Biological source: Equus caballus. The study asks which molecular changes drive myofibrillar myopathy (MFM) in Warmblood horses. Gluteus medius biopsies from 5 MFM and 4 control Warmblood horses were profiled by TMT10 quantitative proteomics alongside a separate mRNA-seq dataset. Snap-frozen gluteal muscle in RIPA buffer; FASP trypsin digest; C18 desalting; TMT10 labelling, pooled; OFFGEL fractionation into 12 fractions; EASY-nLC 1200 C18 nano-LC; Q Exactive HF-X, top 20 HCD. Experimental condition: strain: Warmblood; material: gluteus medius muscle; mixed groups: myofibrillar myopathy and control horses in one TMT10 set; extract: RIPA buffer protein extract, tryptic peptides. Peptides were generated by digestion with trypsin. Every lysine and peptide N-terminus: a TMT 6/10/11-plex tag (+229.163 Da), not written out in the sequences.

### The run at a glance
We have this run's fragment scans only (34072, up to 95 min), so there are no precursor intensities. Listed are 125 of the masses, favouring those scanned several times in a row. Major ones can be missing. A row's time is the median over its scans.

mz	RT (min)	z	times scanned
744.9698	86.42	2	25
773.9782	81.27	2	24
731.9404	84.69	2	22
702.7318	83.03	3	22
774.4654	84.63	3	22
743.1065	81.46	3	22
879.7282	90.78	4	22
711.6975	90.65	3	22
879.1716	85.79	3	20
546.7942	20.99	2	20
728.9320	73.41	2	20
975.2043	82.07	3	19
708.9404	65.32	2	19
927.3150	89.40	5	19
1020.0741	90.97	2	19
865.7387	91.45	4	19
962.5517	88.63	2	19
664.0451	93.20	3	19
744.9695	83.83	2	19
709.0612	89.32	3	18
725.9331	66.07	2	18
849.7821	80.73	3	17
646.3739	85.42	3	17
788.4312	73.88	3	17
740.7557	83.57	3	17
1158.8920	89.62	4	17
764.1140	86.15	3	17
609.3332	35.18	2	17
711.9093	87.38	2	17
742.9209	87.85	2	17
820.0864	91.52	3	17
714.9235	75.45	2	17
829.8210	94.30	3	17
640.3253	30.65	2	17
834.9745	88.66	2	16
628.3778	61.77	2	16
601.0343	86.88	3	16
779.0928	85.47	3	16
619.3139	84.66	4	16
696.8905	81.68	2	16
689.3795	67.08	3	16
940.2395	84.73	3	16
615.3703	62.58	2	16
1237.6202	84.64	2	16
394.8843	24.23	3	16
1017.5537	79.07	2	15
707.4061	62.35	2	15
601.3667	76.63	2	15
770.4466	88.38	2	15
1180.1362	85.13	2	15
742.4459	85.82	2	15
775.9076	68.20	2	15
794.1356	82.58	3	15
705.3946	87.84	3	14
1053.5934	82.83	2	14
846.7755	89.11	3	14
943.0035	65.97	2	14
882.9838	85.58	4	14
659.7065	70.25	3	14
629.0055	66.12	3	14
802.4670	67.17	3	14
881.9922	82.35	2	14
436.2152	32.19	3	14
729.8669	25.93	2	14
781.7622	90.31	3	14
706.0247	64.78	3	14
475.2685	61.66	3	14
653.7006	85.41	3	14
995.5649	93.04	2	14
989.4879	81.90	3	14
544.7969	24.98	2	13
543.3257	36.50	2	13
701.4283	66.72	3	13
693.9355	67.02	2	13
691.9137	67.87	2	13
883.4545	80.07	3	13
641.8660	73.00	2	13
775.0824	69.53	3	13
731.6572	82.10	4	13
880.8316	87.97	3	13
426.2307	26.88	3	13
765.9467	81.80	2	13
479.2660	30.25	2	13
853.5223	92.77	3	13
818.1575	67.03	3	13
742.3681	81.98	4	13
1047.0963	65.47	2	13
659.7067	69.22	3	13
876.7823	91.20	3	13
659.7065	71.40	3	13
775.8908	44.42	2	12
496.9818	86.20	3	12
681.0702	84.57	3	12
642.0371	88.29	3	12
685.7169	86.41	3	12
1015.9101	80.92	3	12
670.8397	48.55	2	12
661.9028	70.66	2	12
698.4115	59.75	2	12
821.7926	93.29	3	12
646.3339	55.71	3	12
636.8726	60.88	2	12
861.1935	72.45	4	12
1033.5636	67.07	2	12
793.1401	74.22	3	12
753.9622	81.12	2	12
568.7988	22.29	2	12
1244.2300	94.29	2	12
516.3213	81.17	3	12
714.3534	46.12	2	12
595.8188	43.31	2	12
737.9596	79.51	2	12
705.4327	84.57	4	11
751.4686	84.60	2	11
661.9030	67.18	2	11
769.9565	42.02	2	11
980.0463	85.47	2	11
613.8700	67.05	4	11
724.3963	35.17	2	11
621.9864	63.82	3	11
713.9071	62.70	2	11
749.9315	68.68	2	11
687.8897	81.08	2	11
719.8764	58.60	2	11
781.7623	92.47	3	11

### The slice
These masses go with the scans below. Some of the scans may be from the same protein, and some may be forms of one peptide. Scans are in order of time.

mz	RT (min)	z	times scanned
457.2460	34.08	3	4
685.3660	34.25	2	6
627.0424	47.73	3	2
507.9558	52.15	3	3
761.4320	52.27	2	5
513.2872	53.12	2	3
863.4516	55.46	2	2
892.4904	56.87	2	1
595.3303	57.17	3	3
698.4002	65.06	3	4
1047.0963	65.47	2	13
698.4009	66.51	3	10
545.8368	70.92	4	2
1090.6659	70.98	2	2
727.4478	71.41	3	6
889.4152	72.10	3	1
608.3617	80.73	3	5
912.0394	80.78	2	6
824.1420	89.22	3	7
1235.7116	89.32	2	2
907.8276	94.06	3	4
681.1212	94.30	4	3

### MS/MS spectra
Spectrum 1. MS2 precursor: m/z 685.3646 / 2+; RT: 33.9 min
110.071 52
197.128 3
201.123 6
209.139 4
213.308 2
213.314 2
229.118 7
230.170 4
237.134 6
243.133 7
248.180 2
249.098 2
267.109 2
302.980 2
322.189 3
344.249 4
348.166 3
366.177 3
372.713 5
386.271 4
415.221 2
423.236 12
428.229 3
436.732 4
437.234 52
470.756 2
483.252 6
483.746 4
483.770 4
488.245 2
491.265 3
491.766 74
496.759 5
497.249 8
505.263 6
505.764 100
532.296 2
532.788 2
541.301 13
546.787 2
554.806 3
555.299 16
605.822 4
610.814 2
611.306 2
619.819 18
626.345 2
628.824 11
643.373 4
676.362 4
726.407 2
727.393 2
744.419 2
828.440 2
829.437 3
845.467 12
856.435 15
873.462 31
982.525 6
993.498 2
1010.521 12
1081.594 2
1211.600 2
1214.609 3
Fragment assignments:
- b6(2+), 505.76
- imm(H), 110.07
- b5(2+), 437.23
- b5, 873.46
- b8(2+), 619.82
- b7(2+), 555.30
- b5-17, 856.44
- a5, 845.47
- b6, 1010.52
- b6-17(2+), 497.25
- y2-18, 243.13
- VE internal, 229.12
- HV internal, 237.13
- VE-28 internal, 201.12
- a6, 982.53
- b6-18(2+), 496.76
- b4(2+), 372.71
- b1, 386.27
- HV-28 internal, 209.14
- cleaved tag, 230.17
- p-18(2+), 676.36
- b3, 643.37
- b5-18(2+), 428.23
- EHV internal, 366.18
- EHV-18 internal, 348.17
- b4-17, 727.39
- EH internal, 267.11
- b3-17, 626.35
- b4, 744.42
- EH-18 internal, 249.10
- b7-17(2+), 546.79
- b8-18(2+), 610.81
- b8-17(2+), 611.31
- b6-17, 993.50
- b4-18, 726.41
What it could be: {"RQETEHVEL": "high, 99%"}
Source protein: Carboxylic ester hydrolase (LOC100051065, A0A3Q2LAR7)

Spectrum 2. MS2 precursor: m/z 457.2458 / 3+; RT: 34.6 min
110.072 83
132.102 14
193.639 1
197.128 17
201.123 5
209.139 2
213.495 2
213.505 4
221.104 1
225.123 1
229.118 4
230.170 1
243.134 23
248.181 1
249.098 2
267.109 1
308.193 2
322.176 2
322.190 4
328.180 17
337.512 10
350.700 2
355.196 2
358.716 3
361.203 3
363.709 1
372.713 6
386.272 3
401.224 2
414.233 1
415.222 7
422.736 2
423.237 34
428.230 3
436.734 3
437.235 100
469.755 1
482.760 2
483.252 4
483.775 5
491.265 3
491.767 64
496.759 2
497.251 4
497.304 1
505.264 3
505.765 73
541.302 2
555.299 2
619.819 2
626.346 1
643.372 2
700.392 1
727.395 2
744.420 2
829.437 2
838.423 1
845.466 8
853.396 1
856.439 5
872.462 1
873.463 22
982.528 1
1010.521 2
The same neutral mass as scan 1, in a different charge state. The peaks in common include scan 1's b4, b4(2+), b5, b5(2+), b6, b6(2+), b7(2+) and b8(2+).
Fragment assignments:
- b5(2+), 437.24
- imm(H), 110.07
- b6(2+), 505.77
- y2-18, 243.13
- b5, 873.46
- y1, 132.10
- a5, 845.47
- b4(2+), 372.71
- VE-28 internal, 201.12
- b5-17, 856.44
- b6-17(2+), 497.25
- b3(2+), 322.19
- VE internal, 229.12
- b5-18(2+), 428.23
- b1, 386.27
- b7(2+), 555.30
- EH-18 internal, 249.10
- b3, 643.37
- b6, 1010.52
- b4-17, 727.40
- b6-18(2+), 496.76
- b4, 744.42
- b8(2+), 619.82
- b3-17, 626.35
- b1(2+), 193.64
- cleaved tag, 230.17
- EH internal, 267.11
- b4-18(2+), 363.71
- b2-17, 497.30
- a6, 982.53
What it could be: {"RQETEHVEL": "high, 99%"}
Source protein: Carboxylic ester hydrolase (LOC100051065, A0A3Q2LAR7)

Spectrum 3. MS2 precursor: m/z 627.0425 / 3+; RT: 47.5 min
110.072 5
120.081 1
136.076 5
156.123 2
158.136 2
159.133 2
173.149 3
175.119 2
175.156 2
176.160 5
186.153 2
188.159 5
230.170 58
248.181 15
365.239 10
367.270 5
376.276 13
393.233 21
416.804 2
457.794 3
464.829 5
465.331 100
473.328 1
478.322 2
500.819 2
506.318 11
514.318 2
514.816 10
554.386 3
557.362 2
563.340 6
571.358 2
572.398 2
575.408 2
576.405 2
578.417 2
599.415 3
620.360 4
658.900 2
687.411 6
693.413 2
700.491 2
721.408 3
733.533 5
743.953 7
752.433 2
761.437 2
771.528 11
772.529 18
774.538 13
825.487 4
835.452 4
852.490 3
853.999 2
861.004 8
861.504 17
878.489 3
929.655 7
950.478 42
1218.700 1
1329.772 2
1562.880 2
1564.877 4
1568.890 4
Fragment assignments:
- y4(2+), 465.33
- cleaved tag, 230.17
- b7, 950.48
- b1, 393.23
- y1, 376.28
- b2, 506.32
- a1, 365.24
- y4, 929.66
- y10(2+), 743.95
- y9(2+), 687.41
- b3, 563.34
- y2, 733.53
- imm(Y), 136.08
- y2(2+), 367.27
- b4, 620.36
- b6, 835.45
- b5, 721.41
- PVK internal, 554.39
- b10(2+), 752.43
- a2, 478.32
- y3(2+), 416.80
- y8(2+), 658.90
- a5, 693.41
- y6-17(2+), 571.36
What it could be: {"YLGGTNDPVKK": "high, 98%"}
Source protein: Carboxylic ester hydrolase (LOC100051065, A0A3Q2LAR7)

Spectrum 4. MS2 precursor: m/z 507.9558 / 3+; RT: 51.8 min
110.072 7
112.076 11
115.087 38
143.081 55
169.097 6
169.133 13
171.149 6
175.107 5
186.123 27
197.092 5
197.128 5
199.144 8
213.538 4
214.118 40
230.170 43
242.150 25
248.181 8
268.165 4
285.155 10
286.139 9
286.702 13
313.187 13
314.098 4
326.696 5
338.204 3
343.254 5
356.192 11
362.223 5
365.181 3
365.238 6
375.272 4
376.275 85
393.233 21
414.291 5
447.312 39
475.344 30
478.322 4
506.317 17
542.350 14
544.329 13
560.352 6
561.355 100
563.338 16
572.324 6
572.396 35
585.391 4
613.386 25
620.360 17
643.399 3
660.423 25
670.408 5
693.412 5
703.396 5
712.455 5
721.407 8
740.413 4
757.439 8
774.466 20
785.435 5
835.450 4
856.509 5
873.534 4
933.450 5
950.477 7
Relative to scan 3, this peptide measures about 357.26 Da lighter. Recurring here: that scan's b1, b2, b3, b4, b5, b6, b7 and y1. Moved by the same mass, divided by the ion's charge: that scan's y4 to 572.40 (y3 here), y4(2+) to 286.70 (y3(2+) here).
Fragment assignments:
- y1, 376.28
- cleaved tag, 230.17
- y3, 572.40
- y2, 475.34
- b1, 393.23
- b4, 620.36
- b2, 506.32
- b3, 563.34
- y3(2+), 286.70
- b5, 721.41
- b7, 950.48
- a1, 365.24
- a5, 693.41
- b5-18, 703.40
- b7-17, 933.45
- a2, 478.32
- b6, 835.45
What it could be: {"YLGGTNDPVK": "fairly high, 90%", "YLGGTDNPVK": "very low, 10%"}
More than one sequence is compatible with the scan.
Source protein: Carboxylic ester hydrolase (LOC100051065, A0A3Q2LAR7)

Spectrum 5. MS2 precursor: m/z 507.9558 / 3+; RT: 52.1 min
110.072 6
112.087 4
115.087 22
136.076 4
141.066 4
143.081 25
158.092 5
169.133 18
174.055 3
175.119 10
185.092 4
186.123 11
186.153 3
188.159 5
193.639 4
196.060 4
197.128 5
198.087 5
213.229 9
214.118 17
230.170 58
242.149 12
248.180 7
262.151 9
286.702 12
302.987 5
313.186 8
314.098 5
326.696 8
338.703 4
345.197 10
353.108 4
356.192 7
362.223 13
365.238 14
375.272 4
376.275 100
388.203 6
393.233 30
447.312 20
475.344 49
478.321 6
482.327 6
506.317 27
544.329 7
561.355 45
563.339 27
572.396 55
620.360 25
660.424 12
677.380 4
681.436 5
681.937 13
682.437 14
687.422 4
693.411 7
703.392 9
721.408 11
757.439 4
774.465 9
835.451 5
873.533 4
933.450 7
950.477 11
Same precursor as scan 4 and at about the same time. Shared peaks include that scan's b4, b5, b6, b7, y1, y2, y3 and y3(2+).
Fragment assignments:
- y1, 376.28
- cleaved tag, 230.17
- y3, 572.40
- y2, 475.34
- b1, 393.23
- b2, 506.32
- b3, 563.34
- b4, 620.36
- PV-28 internal, 169.13
- a1, 365.24
- y3(2+), 286.70
- b7, 950.48
- b5, 721.41
- b5-18, 703.39
- a5, 693.41
- b7-17, 933.45
- a2, 478.32
- b6, 835.45
- PV internal, 197.13
- imm(Y), 136.08
- y4, 687.42
What it could be: {"YLGGTNDPVK": "high, 98%"}
Source protein: Carboxylic ester hydrolase (LOC100051065, A0A3Q2LAR7)

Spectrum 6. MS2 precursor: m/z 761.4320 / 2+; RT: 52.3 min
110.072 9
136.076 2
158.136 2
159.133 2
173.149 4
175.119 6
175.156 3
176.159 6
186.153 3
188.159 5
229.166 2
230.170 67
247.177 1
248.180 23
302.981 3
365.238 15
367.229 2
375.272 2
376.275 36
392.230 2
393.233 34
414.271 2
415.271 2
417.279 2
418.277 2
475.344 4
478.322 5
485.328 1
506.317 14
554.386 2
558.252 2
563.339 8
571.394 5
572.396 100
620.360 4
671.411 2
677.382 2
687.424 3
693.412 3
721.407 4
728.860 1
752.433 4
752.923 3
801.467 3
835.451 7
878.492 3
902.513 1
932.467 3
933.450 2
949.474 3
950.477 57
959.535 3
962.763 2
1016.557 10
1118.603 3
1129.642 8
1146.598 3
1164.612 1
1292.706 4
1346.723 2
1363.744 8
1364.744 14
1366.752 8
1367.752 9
The same neutral mass as scan 4, in a different charge state and at about the same time. Shared peaks include that scan's b3, b4, b5, b6, b7, y1, y2 and y3.
Fragment assignments:
- y3, 572.40
- cleaved tag, 230.17
- b7, 950.48
- y1, 376.28
- b1, 393.23
- a1, 365.24
- b2, 506.32
- y8, 1016.56
- b3, 563.34
- y9, 1129.64
- b6, 835.45
- a2, 478.32
- y2, 475.34
- b5, 721.41
- p-18(2+), 752.43
- b4, 620.36
- b9, 1146.60
- a5, 693.41
- y7, 959.54
- y4, 687.42
- y5, 801.47
- a9, 1118.60
- b7-18, 932.47
- p-17(2+), 752.92
- imm(Y), 136.08
- y3-18, 554.39
- y5-18(2+), 392.23
- b7-17, 933.45
- y6, 902.51
What it could be: {"YLGGTNDPVK": "high, 99%"}
Source protein: Carboxylic ester hydrolase (LOC100051065, A0A3Q2LAR7)

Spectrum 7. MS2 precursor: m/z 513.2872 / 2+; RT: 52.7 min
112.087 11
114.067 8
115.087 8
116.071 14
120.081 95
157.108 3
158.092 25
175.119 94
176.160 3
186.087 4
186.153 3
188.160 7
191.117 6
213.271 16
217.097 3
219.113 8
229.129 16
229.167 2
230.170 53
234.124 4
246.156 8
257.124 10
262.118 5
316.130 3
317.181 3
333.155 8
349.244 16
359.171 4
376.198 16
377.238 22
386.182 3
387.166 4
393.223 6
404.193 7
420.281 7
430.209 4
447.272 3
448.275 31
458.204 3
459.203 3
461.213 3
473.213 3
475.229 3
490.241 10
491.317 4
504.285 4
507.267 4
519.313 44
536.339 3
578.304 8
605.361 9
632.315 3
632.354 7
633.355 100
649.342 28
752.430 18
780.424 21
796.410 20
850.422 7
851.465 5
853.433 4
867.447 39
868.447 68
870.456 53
Fragment assignments:
- b4, 633.36
- imm(F), 120.08
- y1, 175.12
- cleaved tag, 230.17
- b3, 519.31
- b2, 448.28
- y6, 649.34
- y1-17, 158.09
- b1, 377.24
- b5, 780.42
- a5, 752.43
- y3-17, 376.20
- y2-17, 229.13
- a1, 349.24
- imm(R-17), 112.09
- y4-17, 490.24
- AAN internal, 257.12
- a4, 605.36
- y2, 246.16
- ANF internal, 333.16
- y5, 578.30
- FA internal, 219.11
- AANF internal, 404.19
- a2, 420.28
- y3, 393.22
- FA-28 internal, 191.12
- NF internal, 262.12
- b6, 851.47
- y4, 507.27
- a3, 491.32
- p-18(2+), 504.29
- NF-28 internal, 234.12
- AN internal, 186.09
- y6-17, 632.32
- y1-18, 157.11
What it could be: {"FAANFAR": "high, 99%"}
Source protein: Carboxylic ester hydrolase (LOC100051065, A0A3Q2LAR7)

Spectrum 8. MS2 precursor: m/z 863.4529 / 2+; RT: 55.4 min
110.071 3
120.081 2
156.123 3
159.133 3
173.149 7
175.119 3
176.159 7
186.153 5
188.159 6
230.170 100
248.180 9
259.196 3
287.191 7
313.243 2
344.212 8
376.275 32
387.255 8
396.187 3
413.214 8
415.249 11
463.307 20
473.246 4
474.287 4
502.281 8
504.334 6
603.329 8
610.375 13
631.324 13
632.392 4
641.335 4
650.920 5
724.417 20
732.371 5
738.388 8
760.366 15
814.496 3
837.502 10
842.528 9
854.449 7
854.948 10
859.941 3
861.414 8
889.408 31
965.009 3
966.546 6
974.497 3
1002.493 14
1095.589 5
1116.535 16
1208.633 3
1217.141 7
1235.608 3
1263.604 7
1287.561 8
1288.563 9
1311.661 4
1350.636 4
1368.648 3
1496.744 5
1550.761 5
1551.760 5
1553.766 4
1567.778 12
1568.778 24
Fragment assignments:
- cleaved tag, 230.17
- y1, 376.28
- b7, 889.41
- y2, 463.31
- y4, 724.42
- b9, 1116.54
- b6, 760.37
- b8, 1002.49
- b5, 631.32
- y3, 610.38
- b3, 415.25
- p-17(2+), 854.95
- y5, 837.50
- a7, 861.41
- a3, 387.26
- b4, 502.28
- b2, 344.21
- a5, 603.33
- b1, 287.19
- b10, 1263.60
- p-18(2+), 854.45
- y6, 966.55
- y7, 1095.59
- a6, 732.37
- b11, 1350.64
- y9, 1311.66
- a4, 474.29
- a10, 1235.61
- a8, 974.50
- a1, 259.20
- imm(F), 120.08
What it could be: {"GGASEEEINFSK": "high, 99%"}
Source protein: Carboxylic ester hydrolase (LOC100051065, A0A3Q2LAR7)

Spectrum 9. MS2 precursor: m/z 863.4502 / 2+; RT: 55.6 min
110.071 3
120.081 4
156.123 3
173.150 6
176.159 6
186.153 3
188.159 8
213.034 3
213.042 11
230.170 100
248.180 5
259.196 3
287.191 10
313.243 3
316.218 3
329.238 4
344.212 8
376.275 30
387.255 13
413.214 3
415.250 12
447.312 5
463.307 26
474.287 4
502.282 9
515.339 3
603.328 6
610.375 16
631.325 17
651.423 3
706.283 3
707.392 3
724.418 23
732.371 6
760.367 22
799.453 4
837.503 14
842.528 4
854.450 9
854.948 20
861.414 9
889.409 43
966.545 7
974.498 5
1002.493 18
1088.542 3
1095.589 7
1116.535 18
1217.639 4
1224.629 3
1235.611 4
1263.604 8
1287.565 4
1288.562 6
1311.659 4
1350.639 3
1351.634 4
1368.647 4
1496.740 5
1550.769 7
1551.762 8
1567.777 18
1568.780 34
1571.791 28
Same precursor as scan 8 and at about the same time. Shared peaks include that scan's y1, y2, y3, y4, y5, y6, y7 and y9.
Fragment assignments:
- cleaved tag, 230.17
- b7, 889.41
- y1, 376.28
- y2, 463.31
- y4, 724.42
- b6, 760.37
- p-17(2+), 854.95
- b9, 1116.54
- b8, 1002.49
- b5, 631.33
- y3, 610.38
- y5, 837.50
- a3, 387.26
- b3, 415.25
- b1, 287.19
- a7, 861.41
- p-18(2+), 854.45
- b4, 502.28
- b10, 1263.60
- b2, 344.21
- y6, 966.55
- y7, 1095.59
- a6, 732.37
- a5, 603.33
- a8, 974.50
- a4, 474.29
- y9, 1311.66
- a10, 1235.61
- b11+i, 1351.63
- imm(F), 120.08
- a2, 316.22
- y4-17, 707.39
- b11, 1350.64
- a1, 259.20
- a9, 1088.54
- y8, 1224.63
What it could be: {"GGASEEEINFSK": "high, 99%"}
Source protein: Carboxylic ester hydrolase (LOC100051065, A0A3Q2LAR7)

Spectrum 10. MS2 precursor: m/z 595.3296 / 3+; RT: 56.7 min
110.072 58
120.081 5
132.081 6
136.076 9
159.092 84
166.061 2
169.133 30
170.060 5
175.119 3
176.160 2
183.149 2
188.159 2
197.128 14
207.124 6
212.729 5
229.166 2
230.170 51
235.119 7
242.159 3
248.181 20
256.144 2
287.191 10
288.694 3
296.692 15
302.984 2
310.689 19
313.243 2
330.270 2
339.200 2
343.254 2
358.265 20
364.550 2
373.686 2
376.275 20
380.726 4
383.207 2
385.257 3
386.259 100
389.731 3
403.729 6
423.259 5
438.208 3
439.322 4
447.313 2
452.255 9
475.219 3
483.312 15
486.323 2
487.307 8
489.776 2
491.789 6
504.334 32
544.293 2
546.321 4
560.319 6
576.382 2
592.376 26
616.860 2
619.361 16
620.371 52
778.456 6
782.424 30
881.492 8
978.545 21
Fragment assignments:
- b2, 386.26
- imm(W), 159.09
- imm(H), 110.07
- b4, 620.37
- cleaved tag, 230.17
- y2, 504.33
- VP-28 internal, 169.13
- y4, 782.42
- a4, 592.38
- y6, 978.55
- a2, 358.27
- y1, 376.28
- b4(2+), 310.69
- y3, 619.36
- b3, 483.31
- VP internal, 197.13
- b1, 287.19
- imm(Y), 136.08
- b6(2+), 452.26
- y2-17, 487.31
- y5, 881.49
- PH internal, 235.12
- PH-28 internal, 207.12
- b5(2+), 403.73
- PVYD internal, 475.22
- y4-17(2+), 383.21
- y2-18, 486.32
- y6(2+), 489.78
What it could be: {"GVPHWPVYDQK": "high, 99%"}
Source protein: Carboxylic ester hydrolase (LOC100051065, A0A3Q2LAR7)

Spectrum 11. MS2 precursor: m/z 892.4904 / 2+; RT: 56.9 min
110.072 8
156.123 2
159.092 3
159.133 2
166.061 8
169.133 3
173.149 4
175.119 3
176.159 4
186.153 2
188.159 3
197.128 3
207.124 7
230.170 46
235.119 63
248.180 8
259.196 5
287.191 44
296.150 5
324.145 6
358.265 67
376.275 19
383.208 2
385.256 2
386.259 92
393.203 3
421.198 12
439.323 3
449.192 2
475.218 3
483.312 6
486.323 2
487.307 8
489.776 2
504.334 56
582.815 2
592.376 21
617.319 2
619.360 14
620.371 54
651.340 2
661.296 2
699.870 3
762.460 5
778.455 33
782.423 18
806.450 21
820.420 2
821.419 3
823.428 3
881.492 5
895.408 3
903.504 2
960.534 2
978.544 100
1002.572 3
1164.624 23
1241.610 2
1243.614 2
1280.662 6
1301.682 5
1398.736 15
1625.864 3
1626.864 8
The same neutral mass as scan 10, at another charge and at about the same time. Shared peaks include that scan's b4, y1, y2, y3, y4, y5, y6 and y6(2+).
Fragment assignments:
- y6, 978.54
- b2, 386.26
- a2, 358.27
- PH internal, 235.12
- y2, 504.33
- b4, 620.37
- cleaved tag, 230.17
- b1, 287.19
- a5, 778.46
- y7, 1164.62
- b5, 806.45
- a4, 592.38
- y1, 376.28
- y4, 782.42
- y9, 1398.74
- y3, 619.36
- PHW internal, 421.20
- y2-17, 487.31
- imm(H), 110.07
- PH-28 internal, 207.12
- b9, 1280.66
- b3, 483.31
- HW internal, 324.15
- y5, 881.49
- a1, 259.20
- y8, 1301.68
- HW-28 internal, 296.15
- PVYD internal, 475.22
- imm(W), 159.09
- VP internal, 197.13
- b7, 1002.57
- VP-28 internal, 169.13
- y9(2+), 699.87
- y2-18, 486.32
- WPV internal, 383.21
- y7(2+), 582.82
- y6-18, 960.53
- b6, 903.50
- y8(2+), 651.34
- y6(2+), 489.78
- PHWPV internal, 617.32
What it could be: {"GVPHWPVYDQK": "high, 99%"}
Source protein: Carboxylic ester hydrolase (LOC100051065, A0A3Q2LAR7)

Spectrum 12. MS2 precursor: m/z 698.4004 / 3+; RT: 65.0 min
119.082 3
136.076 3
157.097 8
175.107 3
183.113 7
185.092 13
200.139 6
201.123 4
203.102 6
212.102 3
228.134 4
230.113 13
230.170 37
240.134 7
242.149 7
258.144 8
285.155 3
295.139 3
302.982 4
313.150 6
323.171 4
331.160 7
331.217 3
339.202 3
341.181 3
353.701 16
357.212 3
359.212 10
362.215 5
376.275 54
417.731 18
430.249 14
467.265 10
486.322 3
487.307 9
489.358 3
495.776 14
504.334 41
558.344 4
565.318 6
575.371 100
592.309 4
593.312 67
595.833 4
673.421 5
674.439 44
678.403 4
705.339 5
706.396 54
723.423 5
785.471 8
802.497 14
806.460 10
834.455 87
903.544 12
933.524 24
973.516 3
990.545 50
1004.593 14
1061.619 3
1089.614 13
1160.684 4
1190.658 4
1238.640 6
Fragment assignments:
- y3, 575.37
- b5, 834.46
- b3, 593.31
- b4, 706.40
- y1, 376.28
- b7, 990.55
- y4, 674.44
- y2, 504.33
- cleaved tag, 230.17
- b6, 933.52
- y5, 802.50
- b2, 430.25
- y7, 1004.59
- b8, 1089.61
- TT-18 internal, 185.09
- TQ internal, 230.11
- y6, 903.54
- b1, 359.21
- a5, 806.46
- y2-17, 487.31
- GVT internal, 258.14
- VG internal, 157.10
- y5-17, 785.47
- GVT-18 internal, 240.13
- LQ internal, 242.15
- VT-18 internal, 183.11
- TTQ internal, 331.16
- a3, 565.32
- QV-28 internal, 200.14
- TT internal, 203.10
- TTQ-18 internal, 313.15
- y9, 1160.68
- QV internal, 228.13
- VT internal, 201.12
- y3-17, 558.34
- a4, 678.40
- b9, 1190.66
- QVG internal, 285.16
- a8, 1061.62
- a1, 331.22
- b7-17, 973.52
- TT-28 internal, 175.11
- y2-18, 486.32
- imm(Y), 136.08
- VGVT internal, 357.21
- TQ-18 internal, 212.10
What it could be: {"EAYLQVGVTTQVAQK": "high, 99%"}
Source protein: Carboxylic ester hydrolase (LOC100051065, A0A3Q2LAR7)

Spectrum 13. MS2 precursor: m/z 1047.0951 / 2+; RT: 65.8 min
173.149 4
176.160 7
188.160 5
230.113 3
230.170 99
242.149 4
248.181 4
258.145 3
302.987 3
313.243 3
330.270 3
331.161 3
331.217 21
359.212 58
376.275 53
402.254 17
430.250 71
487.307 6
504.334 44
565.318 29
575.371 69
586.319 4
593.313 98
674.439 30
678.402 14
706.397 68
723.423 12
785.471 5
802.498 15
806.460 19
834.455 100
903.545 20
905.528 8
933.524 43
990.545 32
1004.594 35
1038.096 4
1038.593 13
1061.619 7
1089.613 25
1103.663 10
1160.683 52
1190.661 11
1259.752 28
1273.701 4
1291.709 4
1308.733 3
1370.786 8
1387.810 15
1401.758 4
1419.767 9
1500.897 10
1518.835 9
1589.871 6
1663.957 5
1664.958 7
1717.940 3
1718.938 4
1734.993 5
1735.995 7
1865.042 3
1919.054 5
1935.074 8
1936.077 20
The same neutral mass as scan 12, in a different charge state. The peaks in common include scan 12's y1, y2, y3, y4, y5, y6, y7 and y9.
Fragment assignments:
- b5, 834.46
- cleaved tag, 230.17
- b3, 593.31
- b2, 430.25
- y3, 575.37
- b4, 706.40
- b1, 359.21
- y1, 376.28
- y9, 1160.68
- y2, 504.33
- b6, 933.52
- y7, 1004.59
- b7, 990.55
- y4, 674.44
- a3, 565.32
- y10, 1259.75
- b8, 1089.61
- a1, 331.22
- y6, 903.55
- a5, 806.46
- a2, 402.25
- y11, 1387.81
- y5, 802.50
- a4, 678.40
- p-17(2+), 1038.59
- b9, 1190.66
- y12, 1500.90
- y8, 1103.66
- b11, 1419.77
- b12, 1518.84
- y11-17, 1370.79
- a6, 905.53
- y13+i, 1664.96
- a8, 1061.62
- y14+i, 1736.00
- y2-17, 487.31
- b13, 1589.87
- y14, 1734.99
- y5-17, 785.47
- y13, 1663.96
- b10, 1291.71
- b10-18, 1273.70
- b14+i, 1718.94
- LQ internal, 242.15
- b11-18, 1401.76
- p-18(2+), 1038.10
- TTQ internal, 331.16
- GVT internal, 258.15
- b14, 1717.94
- TQ internal, 230.11
What it could be: {"EAYLQVGVTTQVAQK": "high, 99%"}
Source protein: Carboxylic ester hydrolase (LOC100051065, A0A3Q2LAR7)

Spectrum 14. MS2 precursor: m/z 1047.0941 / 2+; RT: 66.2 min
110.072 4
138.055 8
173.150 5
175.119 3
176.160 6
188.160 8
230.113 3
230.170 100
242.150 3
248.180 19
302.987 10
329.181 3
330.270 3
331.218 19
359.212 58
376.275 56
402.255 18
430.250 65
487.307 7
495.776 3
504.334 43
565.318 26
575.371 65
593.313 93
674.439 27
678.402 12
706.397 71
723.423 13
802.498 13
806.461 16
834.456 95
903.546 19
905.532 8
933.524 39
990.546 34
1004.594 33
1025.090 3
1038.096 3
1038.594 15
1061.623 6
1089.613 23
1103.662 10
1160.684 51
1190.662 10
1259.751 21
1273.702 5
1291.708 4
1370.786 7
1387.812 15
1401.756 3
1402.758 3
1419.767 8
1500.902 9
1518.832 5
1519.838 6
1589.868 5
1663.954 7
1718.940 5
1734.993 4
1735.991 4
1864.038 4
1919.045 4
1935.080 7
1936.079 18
Same precursor as scan 13 and at about the same time. The peaks in common include that scan's y7, y8, y9, y10, y11, y12, y13 and y14.
Fragment assignments:
- cleaved tag, 230.17
- b5, 834.46
- b3, 593.31
- b4, 706.40
- y3, 575.37
- b2, 430.25
- b1, 359.21
- y1, 376.28
- y9, 1160.68
- y2, 504.33
- b6, 933.52
- b7, 990.55
- y7, 1004.59
- y4, 674.44
- a3, 565.32
- b8, 1089.61
- y10, 1259.75
- a1, 331.22
- y6, 903.55
- a2, 402.26
- a5, 806.46
- p-17(2+), 1038.59
- y11, 1387.81
- y5, 802.50
- a4, 678.40
- y8, 1103.66
- b9, 1190.66
- y12, 1500.90
- a6, 905.53
- b11, 1419.77
- y13, 1663.95
- y11-17, 1370.79
- y2-17, 487.31
- b12+i, 1519.84
- a8, 1061.62
- b13, 1589.87
- b10-18, 1273.70
- b12, 1518.83
- y14+i, 1735.99
- b10, 1291.71
- y14, 1734.99
- TQV internal, 329.18
- LQ internal, 242.15
- b11-18+i, 1402.76
- TQ internal, 230.11
- b11-18, 1401.76
- p-18(2+), 1038.10
What it could be: {"EAYLQVGVTTQVAQK": "high, 99%"}
Source protein: Carboxylic ester hydrolase (LOC100051065, A0A3Q2LAR7)

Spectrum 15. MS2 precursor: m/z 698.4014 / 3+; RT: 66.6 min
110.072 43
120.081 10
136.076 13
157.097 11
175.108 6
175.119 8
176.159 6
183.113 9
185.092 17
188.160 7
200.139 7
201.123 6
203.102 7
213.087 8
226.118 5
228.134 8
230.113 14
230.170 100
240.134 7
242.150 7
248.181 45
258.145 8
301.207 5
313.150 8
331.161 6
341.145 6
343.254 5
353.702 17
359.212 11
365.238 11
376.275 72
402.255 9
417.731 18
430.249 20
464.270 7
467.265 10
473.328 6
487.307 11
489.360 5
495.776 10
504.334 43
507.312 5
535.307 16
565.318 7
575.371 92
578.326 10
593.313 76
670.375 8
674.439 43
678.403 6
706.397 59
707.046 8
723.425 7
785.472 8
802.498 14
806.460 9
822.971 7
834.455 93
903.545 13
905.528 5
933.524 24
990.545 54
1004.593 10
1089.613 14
The same precursor as scan 12, but 2 min later. Shared peaks include that scan's b8, y1, y2, y3, y4, y5, y6 and y7.
Fragment assignments:
- cleaved tag, 230.17
- b5, 834.46
- y3, 575.37
- b3, 593.31
- y1, 376.28
- b4, 706.40
- b7, 990.55
- y2, 504.33
- y4, 674.44
- b6, 933.52
- b2, 430.25
- TT-18 internal, 185.09
- y5, 802.50
- b8, 1089.61
- TQ internal, 230.11
- imm(Y), 136.08
- y6, 903.55
- VG internal, 157.10
- y2-17, 487.31
- b1, 359.21
- y7, 1004.59
- a5, 806.46
- a2, 402.26
- VT-18 internal, 183.11
- GVT internal, 258.15
- y5-17, 785.47
- QV internal, 228.13
- TTQ-18 internal, 313.15
- QV-28 internal, 200.14
- LQ internal, 242.15
- TT internal, 203.10
- GVT-18 internal, 240.13
- a3, 565.32
- VT internal, 201.12
- TTQ internal, 331.16
- TT-28 internal, 175.11
- a4, 678.40
- a6, 905.53
What it could be: {"EAYLQVGVTTQVAQK": "high, 99%"}
Source protein: Carboxylic ester hydrolase (LOC100051065, A0A3Q2LAR7)

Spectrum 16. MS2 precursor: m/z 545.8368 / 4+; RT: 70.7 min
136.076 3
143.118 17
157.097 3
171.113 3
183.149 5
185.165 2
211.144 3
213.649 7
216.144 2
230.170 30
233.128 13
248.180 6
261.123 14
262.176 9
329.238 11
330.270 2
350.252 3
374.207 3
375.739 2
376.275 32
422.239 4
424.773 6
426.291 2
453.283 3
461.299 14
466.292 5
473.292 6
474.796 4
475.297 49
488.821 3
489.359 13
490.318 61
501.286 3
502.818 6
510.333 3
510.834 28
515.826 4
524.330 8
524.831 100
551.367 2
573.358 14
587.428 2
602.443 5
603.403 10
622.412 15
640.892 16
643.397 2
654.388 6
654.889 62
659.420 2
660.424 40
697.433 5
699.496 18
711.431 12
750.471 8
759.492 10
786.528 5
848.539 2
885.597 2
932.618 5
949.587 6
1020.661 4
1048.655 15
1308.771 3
Fragment assignments:
- b5(2+), 524.83
- b7(2+), 654.89
- y2, 490.32
- b4(2+), 475.30
- y4, 660.42
- y1, 376.28
- cleaved tag, 230.17
- GI-28 internal, 143.12
- b5, 1048.66
- PY internal, 261.12
- b6(2+), 573.36
- PY-28 internal, 233.13
- b8(2+), 711.43
- y5, 759.49
- y3, 603.40
- y2-17, 473.29
- b3(2+), 424.77
- b4, 949.59
- b4-18(2+), 466.29
- b5-18(2+), 515.83
- a5, 1020.66
- GI internal, 171.11
- b7, 1308.77
- VG internal, 157.10
- PYI internal, 374.21
- imm(Y), 136.08
- y4-17, 643.40
- b3, 848.54
- b1, 587.43
What it could be: {"KFNTVPYIVGINK": "high, 99%"}
Source protein: Carboxylic ester hydrolase (LOC100051065, A0A3Q2LAR7)

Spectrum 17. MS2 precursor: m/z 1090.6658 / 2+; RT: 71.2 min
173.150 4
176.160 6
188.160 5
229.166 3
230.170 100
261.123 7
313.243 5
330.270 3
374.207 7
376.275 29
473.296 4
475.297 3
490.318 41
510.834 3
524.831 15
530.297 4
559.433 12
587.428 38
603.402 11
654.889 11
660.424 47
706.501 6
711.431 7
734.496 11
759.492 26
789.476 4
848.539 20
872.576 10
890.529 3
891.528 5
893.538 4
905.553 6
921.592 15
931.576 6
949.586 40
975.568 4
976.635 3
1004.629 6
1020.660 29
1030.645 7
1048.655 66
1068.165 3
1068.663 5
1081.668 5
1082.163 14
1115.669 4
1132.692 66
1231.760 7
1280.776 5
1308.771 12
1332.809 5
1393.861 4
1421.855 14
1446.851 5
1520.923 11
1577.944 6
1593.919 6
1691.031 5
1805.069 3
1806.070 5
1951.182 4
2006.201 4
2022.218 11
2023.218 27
The same neutral mass as scan 16, in a different charge state and at about the same time. Shared peaks include scan 16's b7, b7(2+), b8(2+), y1, y2, y3, y4 and y5.
Fragment assignments:
- cleaved tag, 230.17
- b5, 1048.66
- y8, 1132.69
- y4, 660.42
- y2, 490.32
- b4, 949.59
- b1, 587.43
- a5, 1020.66
- y1, 376.28
- y5, 759.49
- b3, 848.54
- a4, 921.59
- p-17(2+), 1082.16
- b8, 1421.86
- b7, 1308.77
- a1, 559.43
- b9, 1520.92
- y3, 603.40
- b7(2+), 654.89
- b2, 734.50
- y6, 872.58
- b8(2+), 711.43
- PYI internal, 374.21
- PY internal, 261.12
- b5-18, 1030.65
- y9, 1231.76
- a2, 706.50
- y12, 1593.92
- b4-18, 931.58
- b10, 1577.94
- y11, 1446.85
- b12+i, 1806.07
- y10, 1332.81
- p-18(2+), 1081.67
- a7, 1280.78
- b11, 1691.03
- a8, 1393.86
- PYIVG internal, 530.30
- b10(2+), 789.48
- y8-17, 1115.67
- y2-17, 473.30
- b12, 1805.07
What it could be: {"KFNTVPYIVGINK": "high, 99%"}
Source protein: Carboxylic ester hydrolase (LOC100051065, A0A3Q2LAR7)

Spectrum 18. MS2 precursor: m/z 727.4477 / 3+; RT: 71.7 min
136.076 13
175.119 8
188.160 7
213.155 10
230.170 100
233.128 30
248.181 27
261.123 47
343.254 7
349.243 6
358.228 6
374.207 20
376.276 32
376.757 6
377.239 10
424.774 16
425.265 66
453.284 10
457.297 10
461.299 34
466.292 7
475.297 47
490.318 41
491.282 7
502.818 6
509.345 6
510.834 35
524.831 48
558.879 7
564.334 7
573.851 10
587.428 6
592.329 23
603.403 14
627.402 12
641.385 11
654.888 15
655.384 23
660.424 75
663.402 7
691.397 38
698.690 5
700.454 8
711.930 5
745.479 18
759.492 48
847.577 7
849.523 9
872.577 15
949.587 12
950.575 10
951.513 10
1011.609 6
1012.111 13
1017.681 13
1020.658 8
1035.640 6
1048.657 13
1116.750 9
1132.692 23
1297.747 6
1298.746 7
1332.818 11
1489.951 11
Same neutral mass as scan 16, in a different charge state. Recurring here: scan 16's b5, b5(2+), b7(2+), y1, y2, y3, y4 and y5.
Fragment assignments:
- cleaved tag, 230.17
- y4, 660.42
- y5, 759.49
- b5(2+), 524.83
- b4(2+), 475.30
- y2, 490.32
- y1, 376.28
- b7(2+)+i, 655.38
- y8, 1132.69
- PYI internal, 374.21
- b3(2+), 424.77
- b7(2+), 654.89
- y6, 872.58
- y3, 603.40
- imm(Y), 136.08
- b5, 1048.66
- b4, 949.59
- y10, 1332.82
- a5, 1020.66
- b4-18(2+), 466.29
- y7, 1035.64
- b1, 587.43
What it could be: {"KFNTVPYIVGINK": "high, 99%"}
Source protein: Carboxylic ester hydrolase (LOC100051065, A0A3Q2LAR7)

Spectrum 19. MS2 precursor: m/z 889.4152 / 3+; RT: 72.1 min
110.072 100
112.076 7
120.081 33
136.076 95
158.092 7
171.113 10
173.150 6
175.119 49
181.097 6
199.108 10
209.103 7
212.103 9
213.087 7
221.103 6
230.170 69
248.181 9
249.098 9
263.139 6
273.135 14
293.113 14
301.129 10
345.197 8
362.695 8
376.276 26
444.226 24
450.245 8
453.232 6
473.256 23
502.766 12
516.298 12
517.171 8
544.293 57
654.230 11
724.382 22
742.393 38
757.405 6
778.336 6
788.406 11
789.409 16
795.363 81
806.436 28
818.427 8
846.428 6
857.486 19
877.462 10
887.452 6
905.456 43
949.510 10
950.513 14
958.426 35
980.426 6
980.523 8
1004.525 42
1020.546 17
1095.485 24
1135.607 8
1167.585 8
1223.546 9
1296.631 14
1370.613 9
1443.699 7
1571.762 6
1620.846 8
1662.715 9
Fragment assignments:
- imm(H), 110.07
- imm(Y), 136.08
- y7, 795.36
- cleaved tag, 230.17
- b4, 544.29
- y1, 175.12
- b7, 905.46
- b8, 1004.53
- b6, 742.39
- y8, 958.43
- imm(F), 120.08
- y9, 1095.49
- b3, 473.26
- b6-18, 724.38
- b10, 1296.63
- YE internal, 293.11
- HY-28 internal, 273.14
- a4, 516.30
- a7, 877.46
- PT-28 internal, 171.11
- PT internal, 199.11
- HY internal, 301.13
- y10, 1223.55
- y11, 1370.61
- y13, 1662.72
- b1, 345.20
- b9, 1167.59
- b11, 1443.70
- y1-17, 158.09
- b12, 1571.76
- y7-17, 778.34
- YV internal, 263.14
- b7-18, 887.45
- PT-18 internal, 181.10
What it could be: {"DAGAPTYVYEFQHYPSFSSDR": "high, 99%"}
Source protein: Carboxylic ester hydrolase (LOC100051065, A0A3Q2LAR7)

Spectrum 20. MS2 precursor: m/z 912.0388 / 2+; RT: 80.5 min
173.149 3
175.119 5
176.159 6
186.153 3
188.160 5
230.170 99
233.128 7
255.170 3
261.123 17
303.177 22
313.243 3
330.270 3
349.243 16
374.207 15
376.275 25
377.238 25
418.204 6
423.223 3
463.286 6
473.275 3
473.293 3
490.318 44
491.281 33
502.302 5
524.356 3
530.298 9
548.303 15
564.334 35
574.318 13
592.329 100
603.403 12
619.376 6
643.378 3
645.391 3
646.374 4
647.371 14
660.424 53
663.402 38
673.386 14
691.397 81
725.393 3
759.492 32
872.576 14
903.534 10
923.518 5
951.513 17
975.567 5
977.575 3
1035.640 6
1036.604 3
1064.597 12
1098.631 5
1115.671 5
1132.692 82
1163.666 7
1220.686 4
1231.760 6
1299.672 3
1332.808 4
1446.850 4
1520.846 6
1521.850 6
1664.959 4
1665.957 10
Compared with scan 17, the neutral mass is about 357.25 Da lighter. Shared peaks include that scan's y3, y4, y5, y6, y8, y9, y10 and y11. Shifted by that mass: that scan's b2 to 377.24 (b1 here), b3 to 491.28 (b2 here), b4 to 592.33 (b3 here), b5 to 691.40 (b4 here), b7 to 951.51 (b6 here).
Fragment assignments:
- b3, 592.33
- cleaved tag, 230.17
- y8, 1132.69
- b4, 691.40
- y4, 660.42
- y2, 490.32
- a4, 663.40
- a3, 564.33
- b2, 491.28
- y5, 759.49
- y1, 376.28
- b1, 377.24
- b6, 951.51
- PY internal, 261.12
- a1, 349.24
- PYI internal, 374.21
- b4-18, 673.39
- y6, 872.58
- b3-18, 574.32
- y3, 603.40
- b7, 1064.60
- p-17(2+), 903.53
- PYIVG internal, 530.30
- b8, 1163.67
- PY-28 internal, 233.13
- y7, 1035.64
- a2, 463.29
- y9, 1231.76
- y8-17, 1115.67
- a6, 923.52
- y11, 1446.85
- b9, 1220.69
- y10, 1332.81
- b2-18, 473.28
- a7, 1036.60
- PYIVGI internal, 643.38
- y2-17, 473.29
What it could be: {"FNTVPYIVGINK": "high, 99%"}
Source protein: Carboxylic ester hydrolase (LOC100051065, A0A3Q2LAR7)

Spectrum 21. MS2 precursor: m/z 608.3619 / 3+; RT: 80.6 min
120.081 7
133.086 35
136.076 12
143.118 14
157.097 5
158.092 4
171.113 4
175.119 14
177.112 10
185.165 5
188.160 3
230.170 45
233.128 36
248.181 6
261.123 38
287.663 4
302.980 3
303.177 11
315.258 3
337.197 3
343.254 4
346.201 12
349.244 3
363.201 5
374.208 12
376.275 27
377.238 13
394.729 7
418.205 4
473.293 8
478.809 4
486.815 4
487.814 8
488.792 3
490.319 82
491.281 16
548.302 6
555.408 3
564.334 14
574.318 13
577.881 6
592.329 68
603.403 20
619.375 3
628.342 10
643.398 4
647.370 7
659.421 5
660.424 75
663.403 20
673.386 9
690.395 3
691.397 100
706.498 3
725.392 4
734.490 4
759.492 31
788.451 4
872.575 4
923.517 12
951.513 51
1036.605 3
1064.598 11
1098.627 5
Same neutral mass as scan 20, at another charge and at about the same time. Shared peaks include that scan's b6, b7, y1, y2, y3, y4, y5 and y6.
Fragment assignments:
- b4, 691.40
- y2, 490.32
- y4, 660.42
- b3, 592.33
- b6, 951.51
- cleaved tag, 230.17
- PY internal, 261.12
- PY-28 internal, 233.13
- y5, 759.49
- y1, 376.28
- y3, 603.40
- a4, 663.40
- b2, 491.28
- GI-28 internal, 143.12
- a3, 564.33
- b1, 377.24
- b3-18, 574.32
- imm(Y), 136.08
- a6, 923.52
- PYI internal, 374.21
- b7, 1064.60
- b4-18, 673.39
- y2-17, 473.29
- imm(F), 120.08
- VG internal, 157.10
- y6, 872.58
- b5, 788.45
- GI internal, 171.11
- y4-17, 643.40
- a7, 1036.61
- a1, 349.24
What it could be: {"FNTVPYIVGINK": "high, 99%"}
Source protein: Carboxylic ester hydrolase (LOC100051065, A0A3Q2LAR7)

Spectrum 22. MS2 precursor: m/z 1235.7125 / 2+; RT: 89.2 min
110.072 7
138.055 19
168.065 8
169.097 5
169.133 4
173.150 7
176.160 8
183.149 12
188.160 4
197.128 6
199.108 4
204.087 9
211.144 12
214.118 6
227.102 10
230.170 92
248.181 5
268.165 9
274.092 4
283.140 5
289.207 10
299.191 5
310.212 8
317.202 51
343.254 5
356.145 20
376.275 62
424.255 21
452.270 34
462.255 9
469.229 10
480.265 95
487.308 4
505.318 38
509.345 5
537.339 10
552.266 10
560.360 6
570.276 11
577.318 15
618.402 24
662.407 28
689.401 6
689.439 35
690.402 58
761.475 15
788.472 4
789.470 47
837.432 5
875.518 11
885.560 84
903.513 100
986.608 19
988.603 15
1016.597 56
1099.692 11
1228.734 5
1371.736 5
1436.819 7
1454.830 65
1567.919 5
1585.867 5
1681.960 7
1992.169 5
Fragment assignments:
- b6, 903.51
- b2, 480.27
- cleaved tag, 230.17
- y6, 885.56
- y11, 1454.83
- y1, 376.28
- b4, 690.40
- b7, 1016.60
- b1, 317.20
- b5, 789.47
- y2, 505.32
- y4, 689.44
- a2, 452.27
- a4, 662.41
- y3, 618.40
- PIVN internal, 424.26
- PEE internal, 356.15
- y7, 986.61
- a5, 761.48
- b3, 577.32
- a7, 988.60
- PI internal, 211.14
- PI-28 internal, 183.15
- PEELT internal, 570.28
- a6, 875.52
- y8, 1099.69
- IPEE internal, 469.23
- a1, 289.21
- PE internal, 227.10
- PIVNI internal, 537.34
- PVA internal, 268.17
- b2-18, 462.26
- PIV internal, 310.21
- y11-18, 1436.82
- y13, 1681.96
- VN internal, 214.12
- PV internal, 197.13
- y9, 1228.73
- b10, 1371.74
- y12, 1567.92
- b12, 1585.87
- PV-28 internal, 169.13
- y2-18, 487.31
- TP internal, 199.11
What it could be: {"SYPIVNIPEELTPVAIEK": "high, 99%"}
Source protein: Carboxylic ester hydrolase (LOC100051065, A0A3Q2LAR7)

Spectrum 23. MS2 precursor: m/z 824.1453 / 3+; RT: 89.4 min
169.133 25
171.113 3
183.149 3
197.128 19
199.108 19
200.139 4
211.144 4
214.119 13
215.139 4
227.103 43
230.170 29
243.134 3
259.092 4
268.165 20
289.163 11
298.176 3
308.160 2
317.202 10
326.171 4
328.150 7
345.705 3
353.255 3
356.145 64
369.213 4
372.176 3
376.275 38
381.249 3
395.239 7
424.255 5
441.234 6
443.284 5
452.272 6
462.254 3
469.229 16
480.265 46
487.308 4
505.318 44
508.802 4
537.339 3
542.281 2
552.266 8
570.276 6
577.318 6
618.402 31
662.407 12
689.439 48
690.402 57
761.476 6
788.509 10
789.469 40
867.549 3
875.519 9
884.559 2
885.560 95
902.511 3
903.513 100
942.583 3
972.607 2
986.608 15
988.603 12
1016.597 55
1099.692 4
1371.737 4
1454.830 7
The same neutral mass as scan 22, at another charge and at about the same time. The peaks in common include scan 22's y1, y2, y3, y4, y6, y7, y8 and y11.
Fragment assignments:
- b6, 903.51
- y6, 885.56
- PEE internal, 356.15
- b4, 690.40
- b7, 1016.60
- y4, 689.44
- b2, 480.27
- y2, 505.32
- PE internal, 227.10
- b5, 789.47
- y1, 376.28
- y3, 618.40
- cleaved tag, 230.17
- PV-28 internal, 169.13
- PVA internal, 268.17
- PV internal, 197.13
- TP internal, 199.11
- IPEE internal, 469.23
- y7, 986.61
- VN internal, 214.12
- a7, 988.60
- a4, 662.41
- y5, 788.51
- b1, 317.20
- a6, 875.52
- y11, 1454.83
- a5, 761.48
- b3, 577.32
- ELTP internal, 441.23
- PEELT internal, 570.28
- a2, 452.27
- PIVN internal, 424.26
- y6(2+), 443.28
- LT internal, 215.14
- y8, 1099.69
- b10, 1371.74
- EE internal, 259.09
- TPVA internal, 369.21
- y2-18, 487.31
- PI internal, 211.14
- EL internal, 243.13
- EEL internal, 372.18
- PVAI internal, 381.25
- VA internal, 171.11
- b2-18, 462.25
- PI-28 internal, 183.15
- TPV internal, 298.18
- y6-18, 867.55
- PIVNI internal, 537.34
What it could be: {"SYPIVNIPEELTPVAIEK": "high, 99%"}
Source protein: Carboxylic ester hydrolase (LOC100051065, A0A3Q2LAR7)

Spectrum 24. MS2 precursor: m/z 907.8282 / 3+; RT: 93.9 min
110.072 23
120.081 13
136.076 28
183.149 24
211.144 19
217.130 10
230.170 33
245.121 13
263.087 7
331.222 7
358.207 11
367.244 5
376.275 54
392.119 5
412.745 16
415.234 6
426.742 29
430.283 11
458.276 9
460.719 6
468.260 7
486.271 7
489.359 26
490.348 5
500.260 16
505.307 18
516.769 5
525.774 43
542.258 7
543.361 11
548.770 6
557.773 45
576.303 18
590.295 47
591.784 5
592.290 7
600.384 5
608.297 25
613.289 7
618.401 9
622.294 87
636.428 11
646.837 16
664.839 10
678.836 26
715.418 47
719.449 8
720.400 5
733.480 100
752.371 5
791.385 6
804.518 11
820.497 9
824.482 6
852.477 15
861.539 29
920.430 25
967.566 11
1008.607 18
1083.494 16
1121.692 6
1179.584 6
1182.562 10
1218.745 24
Fragment assignments:
- y4, 733.48
- b9(2+), 622.29
- y1, 376.28
- b5, 715.42
- b8(2+), 557.77
- cleaved tag, 230.17
- b6(2+), 426.74
- y6, 861.54
- b10(2+), 678.84
- y2, 489.36
- PL-28 internal, 183.15
- y9, 1218.75
- imm(H), 110.07
- PL internal, 211.14
- y7, 1008.61
- b7(2+), 500.26
- b6, 852.48
- imm(F), 120.08
- b2, 430.28
- y5, 804.52
- y3, 636.43
- b9-18(2+), 613.29
- PLFGA internal, 486.27
- b1, 331.22
- PLFG internal, 415.23
- b8-18(2+), 548.77
- b9-64, 1179.58
- a6, 824.48
- y8, 1121.69
- y4(2+), 367.24
- b11(2+), 752.37
What it could be: {"TVIGDHM[+15.9949]DELFPLFGAPFLK": "high, 99%"}
Source protein: Carboxylic ester hydrolase (LOC100051065, A0A3Q2LAR7)

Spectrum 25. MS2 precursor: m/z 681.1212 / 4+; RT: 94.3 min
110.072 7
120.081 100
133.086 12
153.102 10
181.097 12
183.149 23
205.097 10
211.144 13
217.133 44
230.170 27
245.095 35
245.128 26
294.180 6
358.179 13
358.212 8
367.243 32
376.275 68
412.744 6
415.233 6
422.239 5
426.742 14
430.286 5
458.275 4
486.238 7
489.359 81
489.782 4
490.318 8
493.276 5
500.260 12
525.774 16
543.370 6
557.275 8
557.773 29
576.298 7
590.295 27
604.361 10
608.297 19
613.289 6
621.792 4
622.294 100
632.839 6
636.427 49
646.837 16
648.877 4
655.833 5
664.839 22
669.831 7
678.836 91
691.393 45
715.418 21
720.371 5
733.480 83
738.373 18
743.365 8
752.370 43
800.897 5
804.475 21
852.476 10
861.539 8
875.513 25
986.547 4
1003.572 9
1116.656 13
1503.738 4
Same neutral mass as scan 24, in a different charge state and at about the same time. The peaks in common include scan 24's b10(2+), b11(2+), y1, y2, y3, y4, y4(2+) and y6.
Fragment assignments:
- b9(2+), 622.29
- imm(F), 120.08
- b10(2+), 678.84
- y4, 733.48
- y2, 489.36
- y1, 376.28
- y3, 636.43
- FP-28 internal, 217.13
- b11(2+), 752.37
- y4(2+), 367.24
- b8(2+), 557.77
- cleaved tag, 230.17
- FP internal, 245.13
- PL-28 internal, 183.15
- y12(2+), 804.48
- b5, 715.42
- b6(2+), 426.74
- PL internal, 211.14
- b7(2+), 500.26
- FG internal, 205.10
- b6, 852.48
- y6, 861.54
- LFP internal, 358.21
- b11-18(2+), 743.37
- b10-18(2+), 669.83
- imm(H), 110.07
- b3, 543.37
- b9-18(2+), 613.29
- PLFG internal, 415.23
- b2, 430.29
- b12(2+), 800.90
- b11, 1503.74
What it could be: {"TVIGDHM[+15.9949]DELFPLFGAPFLK": "high, 99%"}
Source protein: Carboxylic ester hydrolase (LOC100051065, A0A3Q2LAR7)

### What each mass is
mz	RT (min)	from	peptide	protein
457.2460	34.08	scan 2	RQETEHVEL	Carboxylic ester hydrolase (A0A3Q2LAR7)
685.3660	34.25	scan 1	RQETEHVEL	Carboxylic ester hydrolase (A0A3Q2LAR7)
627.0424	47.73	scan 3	YLGGTNDPVKK	Carboxylic ester hydrolase (A0A3Q2LAR7)
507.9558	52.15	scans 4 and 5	YLGGTNDPVK	Carboxylic ester hydrolase (A0A3Q2LAR7)
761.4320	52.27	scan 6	YLGGTNDPVK	Carboxylic ester hydrolase (A0A3Q2LAR7)
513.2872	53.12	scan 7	FAANFAR	Carboxylic ester hydrolase (A0A3Q2LAR7)
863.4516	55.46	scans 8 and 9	GGASEEEINFSK	Carboxylic ester hydrolase (A0A3Q2LAR7)
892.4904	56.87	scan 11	GVPHWPVYDQK	Carboxylic ester hydrolase (A0A3Q2LAR7)
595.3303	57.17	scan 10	GVPHWPVYDQK	Carboxylic ester hydrolase (A0A3Q2LAR7)
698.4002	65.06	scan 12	EAYLQVGVTTQVAQK	Carboxylic ester hydrolase (A0A3Q2LAR7)
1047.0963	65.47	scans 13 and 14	EAYLQVGVTTQVAQK	Carboxylic ester hydrolase (A0A3Q2LAR7)
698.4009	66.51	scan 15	EAYLQVGVTTQVAQK	Carboxylic ester hydrolase (A0A3Q2LAR7)
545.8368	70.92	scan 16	KFNTVPYIVGINK	Carboxylic ester hydrolase (A0A3Q2LAR7)
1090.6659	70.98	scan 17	KFNTVPYIVGINK	Carboxylic ester hydrolase (A0A3Q2LAR7)
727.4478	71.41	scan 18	KFNTVPYIVGINK	Carboxylic ester hydrolase (A0A3Q2LAR7)
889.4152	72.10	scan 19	DAGAPTYVYEFQHYPSFSSDR	Carboxylic ester hydrolase (A0A3Q2LAR7)
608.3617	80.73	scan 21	FNTVPYIVGINK	Carboxylic ester hydrolase (A0A3Q2LAR7)
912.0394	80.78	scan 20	FNTVPYIVGINK	Carboxylic ester hydrolase (A0A3Q2LAR7)
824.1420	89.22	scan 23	SYPIVNIPEELTPVAIEK	Carboxylic ester hydrolase (A0A3Q2LAR7)
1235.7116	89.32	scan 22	SYPIVNIPEELTPVAIEK	Carboxylic ester hydrolase (A0A3Q2LAR7)
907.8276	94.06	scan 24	TVIGDHM[+15.9949]DELFPLFGAPFLK	Carboxylic ester hydrolase (A0A3Q2LAR7)
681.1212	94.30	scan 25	TVIGDHM[+15.9949]DELFPLFGAPFLK	Carboxylic ester hydrolase (A0A3Q2LAR7)

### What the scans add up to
- Scans 1, 2, 3, 4, 5, 6, 7, 8, 9, 10, 11, 12, 13, 14, 15, 16, 17, 18, 19, 20, 21, 22, 23, 24 and 25: 12 peptides of Carboxylic ester hydrolase (LOC100051065, A0A3Q2LAR7). These scans cover residues 339-351, 383-411, 437-457, 461-492, 497-503, 511-536 and 557-565 of its 565 residues.